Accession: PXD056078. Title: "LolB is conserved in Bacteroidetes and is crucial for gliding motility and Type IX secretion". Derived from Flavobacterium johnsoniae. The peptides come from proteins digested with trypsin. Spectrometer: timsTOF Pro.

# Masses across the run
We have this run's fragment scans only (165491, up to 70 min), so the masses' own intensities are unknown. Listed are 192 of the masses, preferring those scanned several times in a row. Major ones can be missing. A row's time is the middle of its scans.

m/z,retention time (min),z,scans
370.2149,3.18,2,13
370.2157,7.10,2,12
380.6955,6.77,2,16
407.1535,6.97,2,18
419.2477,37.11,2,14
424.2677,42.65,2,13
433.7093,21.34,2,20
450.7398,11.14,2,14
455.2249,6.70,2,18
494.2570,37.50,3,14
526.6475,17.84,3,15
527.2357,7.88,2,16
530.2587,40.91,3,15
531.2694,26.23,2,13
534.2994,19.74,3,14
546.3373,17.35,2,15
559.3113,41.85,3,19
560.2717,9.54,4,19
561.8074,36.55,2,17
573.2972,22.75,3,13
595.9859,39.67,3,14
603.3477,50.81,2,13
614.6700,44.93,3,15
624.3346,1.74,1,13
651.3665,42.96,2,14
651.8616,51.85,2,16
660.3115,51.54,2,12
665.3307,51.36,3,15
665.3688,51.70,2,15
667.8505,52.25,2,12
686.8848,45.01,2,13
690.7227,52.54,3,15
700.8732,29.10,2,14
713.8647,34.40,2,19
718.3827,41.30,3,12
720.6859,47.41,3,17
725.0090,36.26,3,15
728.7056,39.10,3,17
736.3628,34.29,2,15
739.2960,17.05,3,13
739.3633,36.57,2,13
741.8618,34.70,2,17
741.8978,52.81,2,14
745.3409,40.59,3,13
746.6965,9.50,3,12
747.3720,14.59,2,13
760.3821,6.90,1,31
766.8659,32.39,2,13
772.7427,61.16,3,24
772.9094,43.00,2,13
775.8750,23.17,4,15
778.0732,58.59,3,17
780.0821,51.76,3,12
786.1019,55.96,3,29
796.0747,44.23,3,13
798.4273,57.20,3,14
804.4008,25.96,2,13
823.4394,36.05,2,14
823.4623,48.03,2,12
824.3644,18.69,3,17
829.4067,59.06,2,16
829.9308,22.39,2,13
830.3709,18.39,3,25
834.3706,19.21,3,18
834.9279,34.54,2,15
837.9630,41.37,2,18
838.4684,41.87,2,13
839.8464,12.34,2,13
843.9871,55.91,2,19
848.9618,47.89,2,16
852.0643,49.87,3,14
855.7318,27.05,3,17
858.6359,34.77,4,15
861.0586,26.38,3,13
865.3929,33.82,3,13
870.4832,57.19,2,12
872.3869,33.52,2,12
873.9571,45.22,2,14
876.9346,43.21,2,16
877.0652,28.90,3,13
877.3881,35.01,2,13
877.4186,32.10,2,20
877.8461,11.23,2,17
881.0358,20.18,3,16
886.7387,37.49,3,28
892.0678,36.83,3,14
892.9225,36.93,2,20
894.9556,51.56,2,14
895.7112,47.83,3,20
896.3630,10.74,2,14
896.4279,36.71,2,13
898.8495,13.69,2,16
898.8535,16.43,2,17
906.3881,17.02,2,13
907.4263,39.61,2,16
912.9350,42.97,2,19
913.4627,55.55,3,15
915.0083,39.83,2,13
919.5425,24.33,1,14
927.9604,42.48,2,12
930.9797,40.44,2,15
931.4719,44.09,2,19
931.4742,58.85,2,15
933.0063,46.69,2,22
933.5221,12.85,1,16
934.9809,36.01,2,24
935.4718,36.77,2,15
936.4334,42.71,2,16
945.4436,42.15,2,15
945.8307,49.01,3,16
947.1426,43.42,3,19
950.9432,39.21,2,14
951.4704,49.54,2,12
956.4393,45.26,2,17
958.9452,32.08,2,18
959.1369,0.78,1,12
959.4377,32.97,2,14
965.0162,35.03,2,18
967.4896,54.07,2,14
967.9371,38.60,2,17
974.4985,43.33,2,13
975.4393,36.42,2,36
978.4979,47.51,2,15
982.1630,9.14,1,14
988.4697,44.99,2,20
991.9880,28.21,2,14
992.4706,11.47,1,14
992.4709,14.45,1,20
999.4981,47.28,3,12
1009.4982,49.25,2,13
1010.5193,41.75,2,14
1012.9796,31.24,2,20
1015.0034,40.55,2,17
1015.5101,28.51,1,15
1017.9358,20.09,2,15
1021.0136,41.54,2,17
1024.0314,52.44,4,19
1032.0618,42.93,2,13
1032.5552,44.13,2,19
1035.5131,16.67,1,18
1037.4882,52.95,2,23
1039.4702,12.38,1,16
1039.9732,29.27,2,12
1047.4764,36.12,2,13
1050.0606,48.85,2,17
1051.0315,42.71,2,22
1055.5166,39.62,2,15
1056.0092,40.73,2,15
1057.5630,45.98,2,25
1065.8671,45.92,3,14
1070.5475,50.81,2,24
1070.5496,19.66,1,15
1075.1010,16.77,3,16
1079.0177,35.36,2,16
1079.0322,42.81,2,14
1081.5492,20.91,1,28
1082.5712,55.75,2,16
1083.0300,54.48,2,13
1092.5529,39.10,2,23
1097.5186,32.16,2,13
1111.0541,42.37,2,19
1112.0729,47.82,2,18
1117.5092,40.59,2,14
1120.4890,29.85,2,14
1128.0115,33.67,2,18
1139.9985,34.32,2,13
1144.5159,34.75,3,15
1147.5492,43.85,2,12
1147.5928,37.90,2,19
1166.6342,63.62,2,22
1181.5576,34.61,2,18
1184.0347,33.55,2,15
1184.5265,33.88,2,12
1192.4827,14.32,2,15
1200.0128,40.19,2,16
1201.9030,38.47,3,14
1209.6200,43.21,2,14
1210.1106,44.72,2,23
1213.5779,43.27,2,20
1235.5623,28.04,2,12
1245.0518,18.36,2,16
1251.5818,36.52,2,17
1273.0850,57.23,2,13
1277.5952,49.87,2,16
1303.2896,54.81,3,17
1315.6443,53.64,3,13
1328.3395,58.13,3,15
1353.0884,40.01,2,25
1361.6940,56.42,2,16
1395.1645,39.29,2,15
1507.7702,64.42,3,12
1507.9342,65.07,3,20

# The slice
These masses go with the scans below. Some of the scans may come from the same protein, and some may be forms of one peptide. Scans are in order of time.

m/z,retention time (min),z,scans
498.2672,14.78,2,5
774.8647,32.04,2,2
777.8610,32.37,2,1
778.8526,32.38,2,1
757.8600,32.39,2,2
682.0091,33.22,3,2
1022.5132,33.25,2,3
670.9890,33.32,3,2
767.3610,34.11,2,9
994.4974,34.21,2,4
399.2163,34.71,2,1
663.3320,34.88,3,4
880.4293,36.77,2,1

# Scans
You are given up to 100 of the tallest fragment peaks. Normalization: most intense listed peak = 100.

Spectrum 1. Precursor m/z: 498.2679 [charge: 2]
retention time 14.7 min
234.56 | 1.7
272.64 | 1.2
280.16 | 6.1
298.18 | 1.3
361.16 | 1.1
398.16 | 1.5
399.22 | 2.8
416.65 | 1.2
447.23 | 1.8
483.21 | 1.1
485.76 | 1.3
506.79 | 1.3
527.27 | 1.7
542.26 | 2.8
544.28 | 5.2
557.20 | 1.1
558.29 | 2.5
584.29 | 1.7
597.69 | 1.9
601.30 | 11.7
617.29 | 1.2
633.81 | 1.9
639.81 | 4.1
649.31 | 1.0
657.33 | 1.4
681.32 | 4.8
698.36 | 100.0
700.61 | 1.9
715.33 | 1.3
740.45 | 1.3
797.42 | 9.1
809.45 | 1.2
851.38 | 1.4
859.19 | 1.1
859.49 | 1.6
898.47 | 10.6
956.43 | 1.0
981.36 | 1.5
Candidates, best first:
1. PTVPGPASNR | very high, 99%
Marked peaks: y(5)^2 272.64, b(3)-18 280.16, b(3) 298.18, y(8)^2 399.22, y(4) 447.23, y(5) 544.28, y(6) 601.30, y(7)-17 681.32, y(7) 698.36, y(8) 797.42, y(9) 898.47

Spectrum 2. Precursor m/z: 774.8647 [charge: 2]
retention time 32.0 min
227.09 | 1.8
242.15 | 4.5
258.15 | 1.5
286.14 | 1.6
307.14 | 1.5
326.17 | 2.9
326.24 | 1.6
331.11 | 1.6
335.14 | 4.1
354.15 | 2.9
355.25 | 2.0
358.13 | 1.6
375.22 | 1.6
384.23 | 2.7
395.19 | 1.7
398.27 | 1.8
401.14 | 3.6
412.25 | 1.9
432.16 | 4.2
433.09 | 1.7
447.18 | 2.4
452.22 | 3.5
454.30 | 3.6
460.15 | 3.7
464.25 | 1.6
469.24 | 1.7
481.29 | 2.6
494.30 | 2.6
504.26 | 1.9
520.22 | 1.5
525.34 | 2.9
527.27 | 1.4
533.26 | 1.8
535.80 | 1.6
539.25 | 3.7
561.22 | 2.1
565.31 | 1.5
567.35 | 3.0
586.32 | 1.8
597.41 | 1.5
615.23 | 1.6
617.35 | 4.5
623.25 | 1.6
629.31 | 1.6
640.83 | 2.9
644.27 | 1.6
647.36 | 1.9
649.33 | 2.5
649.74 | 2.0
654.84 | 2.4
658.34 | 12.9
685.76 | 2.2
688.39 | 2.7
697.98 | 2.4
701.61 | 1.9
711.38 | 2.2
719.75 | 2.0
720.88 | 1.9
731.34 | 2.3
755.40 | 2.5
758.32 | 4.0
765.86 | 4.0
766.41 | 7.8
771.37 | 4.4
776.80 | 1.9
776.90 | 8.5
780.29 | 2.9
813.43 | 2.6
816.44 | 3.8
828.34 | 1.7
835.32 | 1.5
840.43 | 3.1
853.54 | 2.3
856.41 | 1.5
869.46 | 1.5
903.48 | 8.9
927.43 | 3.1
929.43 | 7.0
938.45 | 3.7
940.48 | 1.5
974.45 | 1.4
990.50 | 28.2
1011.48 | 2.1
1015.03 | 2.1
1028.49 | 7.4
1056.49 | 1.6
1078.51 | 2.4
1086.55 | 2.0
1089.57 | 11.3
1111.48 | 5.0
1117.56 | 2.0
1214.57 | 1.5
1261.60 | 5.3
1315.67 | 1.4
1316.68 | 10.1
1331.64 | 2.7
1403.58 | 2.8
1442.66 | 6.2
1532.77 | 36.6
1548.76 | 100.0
Candidates, best first: unassigned

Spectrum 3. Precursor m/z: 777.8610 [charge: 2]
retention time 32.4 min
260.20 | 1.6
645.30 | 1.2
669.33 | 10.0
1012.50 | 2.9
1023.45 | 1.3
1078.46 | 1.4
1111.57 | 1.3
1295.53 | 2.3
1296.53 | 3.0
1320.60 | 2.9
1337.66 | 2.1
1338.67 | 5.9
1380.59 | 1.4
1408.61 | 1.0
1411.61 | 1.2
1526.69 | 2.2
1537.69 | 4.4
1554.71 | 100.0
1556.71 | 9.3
Candidates, best first:
1. GC(cam)PEVSSQALEDLK with a sodium ion in place of a proton (+21.982 Da) (unlocalised) | low, 40%
2. anything else | low, 60%
Marked peaks: y(2) 260.20, y(12)^2 669.33, y(9) 1012.50, y(10) 1111.57, b(12) 1295.53, b(12) isotope 1296.53, y(12) 1337.66, b(13) 1408.61, parent 1554.71

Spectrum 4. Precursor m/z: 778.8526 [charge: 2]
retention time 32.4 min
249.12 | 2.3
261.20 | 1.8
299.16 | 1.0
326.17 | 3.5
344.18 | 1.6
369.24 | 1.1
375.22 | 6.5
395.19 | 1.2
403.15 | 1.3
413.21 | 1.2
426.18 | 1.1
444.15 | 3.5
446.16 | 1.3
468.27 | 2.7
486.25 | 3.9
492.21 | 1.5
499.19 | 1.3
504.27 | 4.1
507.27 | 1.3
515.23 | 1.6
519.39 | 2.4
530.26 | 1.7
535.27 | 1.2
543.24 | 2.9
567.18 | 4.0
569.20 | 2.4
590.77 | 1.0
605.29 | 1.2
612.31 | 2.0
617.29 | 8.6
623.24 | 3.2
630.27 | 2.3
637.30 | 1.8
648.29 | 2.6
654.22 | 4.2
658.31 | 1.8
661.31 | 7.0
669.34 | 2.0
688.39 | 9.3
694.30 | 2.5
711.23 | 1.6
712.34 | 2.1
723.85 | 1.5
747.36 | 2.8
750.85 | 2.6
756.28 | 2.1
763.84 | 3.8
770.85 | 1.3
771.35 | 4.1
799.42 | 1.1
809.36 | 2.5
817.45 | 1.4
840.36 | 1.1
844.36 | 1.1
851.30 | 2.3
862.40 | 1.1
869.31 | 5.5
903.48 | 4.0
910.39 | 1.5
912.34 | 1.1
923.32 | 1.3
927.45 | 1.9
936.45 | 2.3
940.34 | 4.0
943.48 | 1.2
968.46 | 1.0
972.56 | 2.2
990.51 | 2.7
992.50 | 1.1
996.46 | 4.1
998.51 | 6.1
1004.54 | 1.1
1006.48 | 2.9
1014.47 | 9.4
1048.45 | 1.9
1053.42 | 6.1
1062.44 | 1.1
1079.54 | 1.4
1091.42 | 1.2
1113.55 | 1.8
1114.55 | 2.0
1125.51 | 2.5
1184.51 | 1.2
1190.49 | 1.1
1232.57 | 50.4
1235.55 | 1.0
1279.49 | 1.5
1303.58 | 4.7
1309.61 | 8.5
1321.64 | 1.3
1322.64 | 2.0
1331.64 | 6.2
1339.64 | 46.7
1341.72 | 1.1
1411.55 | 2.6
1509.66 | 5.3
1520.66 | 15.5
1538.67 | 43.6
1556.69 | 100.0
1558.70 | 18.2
Candidates, best first: unknown

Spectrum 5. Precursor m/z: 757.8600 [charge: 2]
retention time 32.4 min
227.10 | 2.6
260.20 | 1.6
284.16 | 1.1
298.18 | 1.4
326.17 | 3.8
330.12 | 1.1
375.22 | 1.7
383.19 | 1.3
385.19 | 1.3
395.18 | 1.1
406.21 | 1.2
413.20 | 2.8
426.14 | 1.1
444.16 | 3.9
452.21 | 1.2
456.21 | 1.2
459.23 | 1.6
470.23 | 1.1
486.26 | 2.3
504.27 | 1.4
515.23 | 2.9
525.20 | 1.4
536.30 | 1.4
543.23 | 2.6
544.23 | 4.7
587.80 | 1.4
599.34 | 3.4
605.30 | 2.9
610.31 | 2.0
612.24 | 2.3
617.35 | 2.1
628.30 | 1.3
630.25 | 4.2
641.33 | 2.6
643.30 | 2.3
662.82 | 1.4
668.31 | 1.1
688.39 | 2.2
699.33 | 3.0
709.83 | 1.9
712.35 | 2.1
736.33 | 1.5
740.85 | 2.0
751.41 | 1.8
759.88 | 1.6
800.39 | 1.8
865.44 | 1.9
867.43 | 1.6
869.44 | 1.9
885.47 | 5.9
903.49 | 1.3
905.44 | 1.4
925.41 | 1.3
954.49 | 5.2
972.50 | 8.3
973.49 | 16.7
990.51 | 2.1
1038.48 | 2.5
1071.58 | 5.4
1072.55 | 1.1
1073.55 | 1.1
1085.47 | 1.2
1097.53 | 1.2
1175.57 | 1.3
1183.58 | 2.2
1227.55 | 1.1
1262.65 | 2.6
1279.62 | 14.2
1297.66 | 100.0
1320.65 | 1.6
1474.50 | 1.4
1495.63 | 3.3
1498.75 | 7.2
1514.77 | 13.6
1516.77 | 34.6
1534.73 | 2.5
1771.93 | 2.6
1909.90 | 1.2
Candidates, best first:
1. GC(cam)PEVSS(-h2o)QALEDLK | moderate, 80%
2. GC(cam)PEVS(-h2o)SQALEDLK | very low, 10%
The doubt is over which residue is modified.
Marked peaks for the first candidate: y(2) 260.20, PEV internal 326.17, y(3) 375.22, b(4)-18 426.14, b(4) 444.16, y(4)-18 486.26, y(4) 504.27, a(5) 515.23, y(10)^2 536.30, b(5) 543.23, y(5)-18 599.34, b(6)-18 612.24, y(5) 617.35, b(6) 630.25, y(6) 688.39, y(8) 885.47, y(9)-18 954.49, y(9) 972.50, y(10) 1071.58, y(11)-17 1183.58, y(12) 1297.66

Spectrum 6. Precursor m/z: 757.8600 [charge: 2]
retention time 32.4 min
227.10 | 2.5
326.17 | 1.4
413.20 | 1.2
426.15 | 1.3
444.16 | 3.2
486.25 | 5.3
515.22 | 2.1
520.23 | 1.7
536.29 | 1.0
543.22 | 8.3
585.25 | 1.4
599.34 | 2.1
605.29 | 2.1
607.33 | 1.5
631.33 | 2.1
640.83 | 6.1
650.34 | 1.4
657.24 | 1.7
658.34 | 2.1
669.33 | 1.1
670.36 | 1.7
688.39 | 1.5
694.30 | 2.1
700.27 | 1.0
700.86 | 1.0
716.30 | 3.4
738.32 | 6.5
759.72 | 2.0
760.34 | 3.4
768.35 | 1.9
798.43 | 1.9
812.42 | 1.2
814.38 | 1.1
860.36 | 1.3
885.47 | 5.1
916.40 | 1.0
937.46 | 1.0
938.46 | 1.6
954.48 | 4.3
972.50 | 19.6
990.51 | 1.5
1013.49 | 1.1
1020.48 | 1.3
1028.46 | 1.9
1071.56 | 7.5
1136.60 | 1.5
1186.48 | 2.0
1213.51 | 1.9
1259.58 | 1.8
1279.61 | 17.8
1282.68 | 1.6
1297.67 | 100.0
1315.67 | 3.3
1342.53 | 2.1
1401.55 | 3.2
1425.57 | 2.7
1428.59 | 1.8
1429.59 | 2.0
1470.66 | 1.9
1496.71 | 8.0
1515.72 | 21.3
Candidates, best first:
1. GC(cam)PEVSSQALED(-h2o)LK | low, 50%
2. GC(cam)PEVSSQALE(-h2o)DLK | very low, 35%
3. anything else | very low, 15%
The doubt is over which residue is modified.
Marked peaks for the first candidate: PE internal 227.10, PEV internal 326.17, PEVS internal 413.20, b(4) 444.16, y(4) 486.25, y(10)^2 536.29, b(5) 543.22, y(5) 599.34, y(12)-17^2 640.83, y(7) 798.43, y(8) 885.47, b(9) 916.40, y(9)-18 954.48, y(9) 972.50, y(10) 1071.56, y(12) 1297.67

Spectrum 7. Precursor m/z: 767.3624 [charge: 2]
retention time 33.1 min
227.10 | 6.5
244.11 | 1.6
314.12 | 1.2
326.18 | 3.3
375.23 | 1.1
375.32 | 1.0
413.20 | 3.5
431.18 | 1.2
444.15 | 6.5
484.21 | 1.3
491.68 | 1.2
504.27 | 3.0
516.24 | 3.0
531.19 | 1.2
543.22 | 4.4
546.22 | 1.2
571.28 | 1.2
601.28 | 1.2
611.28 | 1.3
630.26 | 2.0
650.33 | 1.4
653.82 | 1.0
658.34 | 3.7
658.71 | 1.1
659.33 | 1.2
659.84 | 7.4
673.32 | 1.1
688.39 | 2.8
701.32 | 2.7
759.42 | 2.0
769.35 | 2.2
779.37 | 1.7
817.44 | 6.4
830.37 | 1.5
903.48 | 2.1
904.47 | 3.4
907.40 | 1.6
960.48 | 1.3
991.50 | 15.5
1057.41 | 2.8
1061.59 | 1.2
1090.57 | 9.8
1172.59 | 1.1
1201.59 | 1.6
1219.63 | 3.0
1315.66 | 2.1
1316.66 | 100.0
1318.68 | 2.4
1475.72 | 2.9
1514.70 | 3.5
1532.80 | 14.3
Candidates, best first:
1. GC(cam)PEVSSQ(deam)ALEDLK | very high, 99%
Marked peaks: PE internal 227.10, y(3) 375.23, b(4) 444.15, y(4) 504.27, b(5) 543.22, b(6) 630.26, y(12)-17^2 650.33, y(6) 688.39, y(7) 817.44, y(8) 904.47, y(9) 991.50, y(10) 1090.57, y(11)-18 1201.59, y(11) 1219.63, y(12) 1316.66

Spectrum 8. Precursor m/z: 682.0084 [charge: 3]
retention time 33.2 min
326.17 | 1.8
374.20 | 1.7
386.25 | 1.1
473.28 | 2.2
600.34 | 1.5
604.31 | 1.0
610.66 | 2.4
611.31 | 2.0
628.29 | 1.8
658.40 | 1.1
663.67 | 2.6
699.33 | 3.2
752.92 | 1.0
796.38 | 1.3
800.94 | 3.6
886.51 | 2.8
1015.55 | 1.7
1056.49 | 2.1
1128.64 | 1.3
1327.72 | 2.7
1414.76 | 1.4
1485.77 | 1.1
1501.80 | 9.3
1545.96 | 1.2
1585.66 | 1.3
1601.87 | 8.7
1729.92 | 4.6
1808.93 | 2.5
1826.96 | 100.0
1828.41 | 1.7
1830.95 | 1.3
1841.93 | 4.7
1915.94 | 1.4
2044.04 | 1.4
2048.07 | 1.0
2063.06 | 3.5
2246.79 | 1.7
Against scan 7, this peptide measures about 510.29 Da heavier. Shifted by that mass: scan 7's y(7) to 1327.72 (y(11) here), y(8) to 1414.76 (y(12) here), y(9) to 1501.80 (y(13) here), y(11) to 1729.92 (y(15) here), y(12) to 1826.96 (y(16) here).
Candidates, best first:
1. GC(cam)PEVSSQALEDLK(cam)VQAR | high, 90%
Marked peaks: PEV internal 326.17, y(4) 473.28, y(10)^2 600.34, PEVSSQ internal 628.29, y(5) 658.40, y(14)^2 800.94, y(7) 886.51, y(8) 1015.55, y(9) 1128.64, y(11) 1327.72, y(12) 1414.76, y(13) 1501.80, y(15) 1729.92, y(16)-18 1808.93, y(16) 1826.96

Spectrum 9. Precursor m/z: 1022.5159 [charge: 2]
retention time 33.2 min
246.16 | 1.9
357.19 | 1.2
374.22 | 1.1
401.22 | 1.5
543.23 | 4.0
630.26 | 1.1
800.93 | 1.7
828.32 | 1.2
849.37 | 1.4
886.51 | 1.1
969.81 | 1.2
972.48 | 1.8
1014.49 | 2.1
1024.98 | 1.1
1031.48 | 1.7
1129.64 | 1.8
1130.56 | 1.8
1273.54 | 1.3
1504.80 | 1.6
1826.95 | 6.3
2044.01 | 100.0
Candidates, best first:
1. GC(cam)PEVSSQALEDLK(cam)VQAR | low, 40%
2. anything else | low, 60%
Marked peaks: y(2) 246.16, y(3)-17 357.19, y(3) 374.22, b(5) 543.23, b(6) 630.26, y(14)^2 800.93, b(8)-17 828.32, y(7) 886.51, b(12) 1273.54, y(16) 1826.95, parent 2044.01

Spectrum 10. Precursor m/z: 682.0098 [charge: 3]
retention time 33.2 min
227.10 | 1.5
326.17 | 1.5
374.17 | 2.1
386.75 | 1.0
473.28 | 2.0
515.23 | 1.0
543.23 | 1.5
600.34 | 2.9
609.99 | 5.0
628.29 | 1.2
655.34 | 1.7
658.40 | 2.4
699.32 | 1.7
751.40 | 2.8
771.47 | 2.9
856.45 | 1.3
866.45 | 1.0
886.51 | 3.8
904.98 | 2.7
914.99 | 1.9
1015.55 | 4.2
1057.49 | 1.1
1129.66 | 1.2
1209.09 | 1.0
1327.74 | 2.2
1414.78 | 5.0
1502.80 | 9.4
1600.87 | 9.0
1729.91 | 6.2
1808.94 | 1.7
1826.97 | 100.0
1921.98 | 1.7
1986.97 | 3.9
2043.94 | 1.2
Same precursor as scan 8 and at about the same time. The peaks in common include scan 8's y(5), y(7), y(8), y(10)^2, y(11), y(12), y(15) and y(16).
Candidates, best first:
1. GC(cam)PEVSSQALEDLK(cam)VQAR | high, 90%
Marked peaks: PE internal 227.10, PEV internal 326.17, y(4) 473.28, b(5) 543.23, y(10)^2 600.34, PEVSSQ internal 628.29, y(5) 658.40, y(13)^2 751.40, y(6) 771.47, y(15)-18^2 856.45, y(7) 886.51, y(16)-18^2 904.98, y(8) 1015.55, y(11) 1327.74, y(12) 1414.78, y(14) 1600.87, y(15) 1729.91, y(16)-18 1808.94, y(16) 1826.97, y(17) 1986.97

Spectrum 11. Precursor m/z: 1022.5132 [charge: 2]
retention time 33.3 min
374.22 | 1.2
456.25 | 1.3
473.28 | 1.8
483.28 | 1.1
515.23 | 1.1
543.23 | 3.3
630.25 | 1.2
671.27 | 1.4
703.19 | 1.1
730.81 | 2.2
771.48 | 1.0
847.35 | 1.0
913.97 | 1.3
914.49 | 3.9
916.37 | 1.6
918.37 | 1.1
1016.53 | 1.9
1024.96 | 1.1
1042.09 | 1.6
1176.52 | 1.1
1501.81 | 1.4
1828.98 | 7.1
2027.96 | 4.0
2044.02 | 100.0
Candidates, best first:
1. GC(cam)PEVSSQALEDLK(cam)VQAR | low, 40%
2. anything else | low, 60%
Marked peaks: y(3) 374.22, y(4)-17 456.25, y(4) 473.28, b(5) 543.23, b(6) 630.25, y(6) 771.48, y(16)^2 913.97, b(9) 916.37, y(13) 1501.81

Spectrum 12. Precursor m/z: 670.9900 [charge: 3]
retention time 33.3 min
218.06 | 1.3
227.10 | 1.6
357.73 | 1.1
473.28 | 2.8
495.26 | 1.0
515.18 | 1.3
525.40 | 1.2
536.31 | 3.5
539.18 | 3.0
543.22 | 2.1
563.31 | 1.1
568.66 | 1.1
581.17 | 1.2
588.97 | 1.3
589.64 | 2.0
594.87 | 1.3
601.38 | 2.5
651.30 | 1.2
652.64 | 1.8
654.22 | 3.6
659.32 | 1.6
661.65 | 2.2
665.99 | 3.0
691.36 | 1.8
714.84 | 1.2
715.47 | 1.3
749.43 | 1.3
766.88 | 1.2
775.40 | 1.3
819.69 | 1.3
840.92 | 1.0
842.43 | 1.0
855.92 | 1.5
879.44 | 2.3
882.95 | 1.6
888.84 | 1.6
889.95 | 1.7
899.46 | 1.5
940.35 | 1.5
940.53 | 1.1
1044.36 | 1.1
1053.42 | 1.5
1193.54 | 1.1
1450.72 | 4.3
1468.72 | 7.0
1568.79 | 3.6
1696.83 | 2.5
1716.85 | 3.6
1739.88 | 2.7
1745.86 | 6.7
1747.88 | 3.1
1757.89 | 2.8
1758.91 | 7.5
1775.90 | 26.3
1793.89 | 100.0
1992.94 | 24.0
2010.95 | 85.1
Candidates, best first: unknown

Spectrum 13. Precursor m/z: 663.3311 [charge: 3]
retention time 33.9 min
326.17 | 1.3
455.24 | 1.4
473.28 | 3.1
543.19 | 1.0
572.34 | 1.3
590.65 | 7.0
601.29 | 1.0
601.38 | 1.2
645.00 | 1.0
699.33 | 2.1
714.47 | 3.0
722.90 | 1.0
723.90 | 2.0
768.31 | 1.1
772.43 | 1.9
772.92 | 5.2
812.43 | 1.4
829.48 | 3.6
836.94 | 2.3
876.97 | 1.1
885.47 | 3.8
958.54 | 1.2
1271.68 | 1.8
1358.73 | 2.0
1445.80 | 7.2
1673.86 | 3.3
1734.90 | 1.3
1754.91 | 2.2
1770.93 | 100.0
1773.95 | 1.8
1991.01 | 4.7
Candidates, best first:
1. GC(cam)PEVSSQALEDLKVQAR isolated at M+1 | moderate, 80%
2. GC(cam)PEVSSQ(deam)ALEDLKVQAR | very low, 5%
3. anything else | very low, 15%
Deamidation and a 13C precursor both add about 1 Da.
Marked peaks for the first candidate: y(4) 473.28, y(16)^3 590.65, y(5) 601.38, y(6) 714.47, y(13)^2 722.90, y(14)^2 772.43, y(7) 829.48, y(15)^2 836.94, y(16)-17^2 876.97, y(16)^2 885.47, y(8) 958.54

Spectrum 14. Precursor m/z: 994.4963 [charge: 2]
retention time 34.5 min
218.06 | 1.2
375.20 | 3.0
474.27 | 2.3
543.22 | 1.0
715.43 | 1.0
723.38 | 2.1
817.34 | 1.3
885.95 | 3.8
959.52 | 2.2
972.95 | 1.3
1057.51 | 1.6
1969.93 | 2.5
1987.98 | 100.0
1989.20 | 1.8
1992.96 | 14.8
Against scan 10, the neutral mass is about 56.03 Da lighter. The peaks in common include scan 10's b(5). Moved by the same mass, divided by the ion's charge: that scan's y(8) to 959.52, y(13)^2 to 723.38.
Candidates, best first:
1. GC(cam)PEVSSQALEDLKVQ(deam)AR | high, 85%
2. anything else | very low, 15%
Marked peaks: b(2) 218.06, y(3) 375.20, y(4) 474.27, b(5) 543.22, y(13)^2 723.38, y(16)^2 885.95, y(8) 959.52, parent 1987.98

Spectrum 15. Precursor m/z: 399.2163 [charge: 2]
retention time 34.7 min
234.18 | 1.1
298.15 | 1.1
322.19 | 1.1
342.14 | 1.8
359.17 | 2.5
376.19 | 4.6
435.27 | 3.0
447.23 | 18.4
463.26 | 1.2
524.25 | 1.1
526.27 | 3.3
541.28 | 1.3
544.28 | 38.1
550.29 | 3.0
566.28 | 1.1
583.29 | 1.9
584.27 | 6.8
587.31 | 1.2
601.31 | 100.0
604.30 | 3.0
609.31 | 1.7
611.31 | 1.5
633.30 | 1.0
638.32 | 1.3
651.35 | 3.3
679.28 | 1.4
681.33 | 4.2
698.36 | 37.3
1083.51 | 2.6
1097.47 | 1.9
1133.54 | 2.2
Compared with scan 1, this peptide measures about 198.10 Da lighter. Recurring here: scan 1's y(4), y(5), y(6) and y(7).
Candidates, best first:
1. VPGPASNR | very high, 99%
Marked peaks: y(3)-17 359.17, y(3) 376.19, y(4) 447.23, y(5)-18 526.27, y(5) 544.28, y(6)-18 583.29, y(6)-17 584.27, y(6) 601.31, y(7)-17 681.33, y(7) 698.36

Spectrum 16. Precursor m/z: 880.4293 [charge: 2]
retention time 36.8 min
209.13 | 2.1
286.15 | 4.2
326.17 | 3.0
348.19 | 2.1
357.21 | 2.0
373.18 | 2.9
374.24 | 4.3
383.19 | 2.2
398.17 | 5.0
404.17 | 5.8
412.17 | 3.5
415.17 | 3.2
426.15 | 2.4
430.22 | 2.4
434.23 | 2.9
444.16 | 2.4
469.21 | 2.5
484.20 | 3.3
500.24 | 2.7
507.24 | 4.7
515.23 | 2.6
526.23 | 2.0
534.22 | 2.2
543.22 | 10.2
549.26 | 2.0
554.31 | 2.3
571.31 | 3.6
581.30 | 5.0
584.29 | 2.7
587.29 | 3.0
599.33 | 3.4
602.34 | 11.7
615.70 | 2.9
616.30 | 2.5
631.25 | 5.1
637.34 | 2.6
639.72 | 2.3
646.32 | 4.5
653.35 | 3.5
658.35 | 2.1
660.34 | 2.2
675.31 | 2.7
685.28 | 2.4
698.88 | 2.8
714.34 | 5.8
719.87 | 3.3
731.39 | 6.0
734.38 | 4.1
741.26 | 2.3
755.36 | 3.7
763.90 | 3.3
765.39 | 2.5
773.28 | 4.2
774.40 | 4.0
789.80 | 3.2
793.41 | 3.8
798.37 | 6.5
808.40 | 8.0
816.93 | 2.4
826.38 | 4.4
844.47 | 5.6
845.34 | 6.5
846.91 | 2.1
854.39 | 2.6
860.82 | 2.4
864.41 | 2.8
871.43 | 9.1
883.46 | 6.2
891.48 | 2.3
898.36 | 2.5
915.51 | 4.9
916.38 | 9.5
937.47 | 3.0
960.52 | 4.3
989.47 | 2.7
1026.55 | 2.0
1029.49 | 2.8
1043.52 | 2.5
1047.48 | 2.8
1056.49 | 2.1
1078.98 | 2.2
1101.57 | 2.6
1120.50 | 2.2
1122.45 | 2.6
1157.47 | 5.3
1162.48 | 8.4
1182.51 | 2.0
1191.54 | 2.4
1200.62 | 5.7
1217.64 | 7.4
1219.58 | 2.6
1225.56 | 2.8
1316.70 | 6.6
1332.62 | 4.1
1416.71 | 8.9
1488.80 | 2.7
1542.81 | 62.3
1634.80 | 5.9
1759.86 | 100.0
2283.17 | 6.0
Against scan 8, this peptide measures about 284.16 Da lighter. Moved by the same mass: that scan's y(5) to 374.24 (y(3) here), y(7) to 602.34 (y(5) here), y(8) to 731.39 (y(6) here), y(9) to 844.47 (y(7) here), y(13) to 1217.64 (y(11) here).
Candidates, best first:
1. GC(cam)PEVSSQALEDLKVQ | very high, 99%
Marked peaks: PEV internal 326.17, y(3)-17 357.21, y(3) 374.24, b(4)-18 426.15, b(4) 444.16, PEVSS internal 500.24, b(5) 543.22, y(5) 602.34, y(6) 731.39, y(7) 844.47, b(8) 845.34, parent-18^2 871.43, b(9)-18 898.36, y(8) 915.51, b(9) 916.38, y(9)-17 1026.55, b(10) 1029.49, y(11)-17 1200.62, y(11) 1217.64, y(12) 1316.70, y(14) 1542.81, parent 1759.86

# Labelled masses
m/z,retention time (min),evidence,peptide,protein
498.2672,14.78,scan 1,PTVPGPASNR,OmpA/MotB domain protein (A5FM39)
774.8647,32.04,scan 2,unknown,-
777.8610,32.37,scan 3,"GC(cam)PEVSSQALEDLK, carrying a sodium ion in place of a proton (+21.982 Da) at an undetermined site (only a guess)","OmpA/MotB domain protein (A5FM39), if the peptide is right"
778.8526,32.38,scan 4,unknown,-
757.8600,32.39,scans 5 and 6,GC(cam)PEVSS(-h2o)QALEDLK (site uncertain),OmpA/MotB domain protein (A5FM39)
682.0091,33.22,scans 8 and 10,GC(cam)PEVSSQALEDLK(cam)VQAR,OmpA/MotB domain protein (A5FM39)
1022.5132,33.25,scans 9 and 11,GC(cam)PEVSSQALEDLK(cam)VQAR (only a guess),"OmpA/MotB domain protein (A5FM39), if the peptide is right"
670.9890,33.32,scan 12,unknown,-
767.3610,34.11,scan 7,GC(cam)PEVSSQ(deam)ALEDLK,OmpA/MotB domain protein (A5FM39)
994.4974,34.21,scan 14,GC(cam)PEVSSQALEDLKVQ(deam)AR,OmpA/MotB domain protein (A5FM39)
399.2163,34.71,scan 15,VPGPASNR,OmpA/MotB domain protein (A5FM39)
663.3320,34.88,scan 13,GC(cam)PEVSSQALEDLKVQAR isolated at M+1 (uncertain),OmpA/MotB domain protein (A5FM39)
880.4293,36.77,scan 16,GC(cam)PEVSSQALEDLKVQ,OmpA/MotB domain protein (A5FM39)

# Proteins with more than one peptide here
- Scans 1, 5, 6, 7, 8, 10, 13, 14, 15 and 16: 5 peptides of OmpA/MotB domain protein (Fjoh_0697, A5FM39). These scans cover residues 344-371 of its 487 residues. Scans 3, 9 and 11 may belong here too.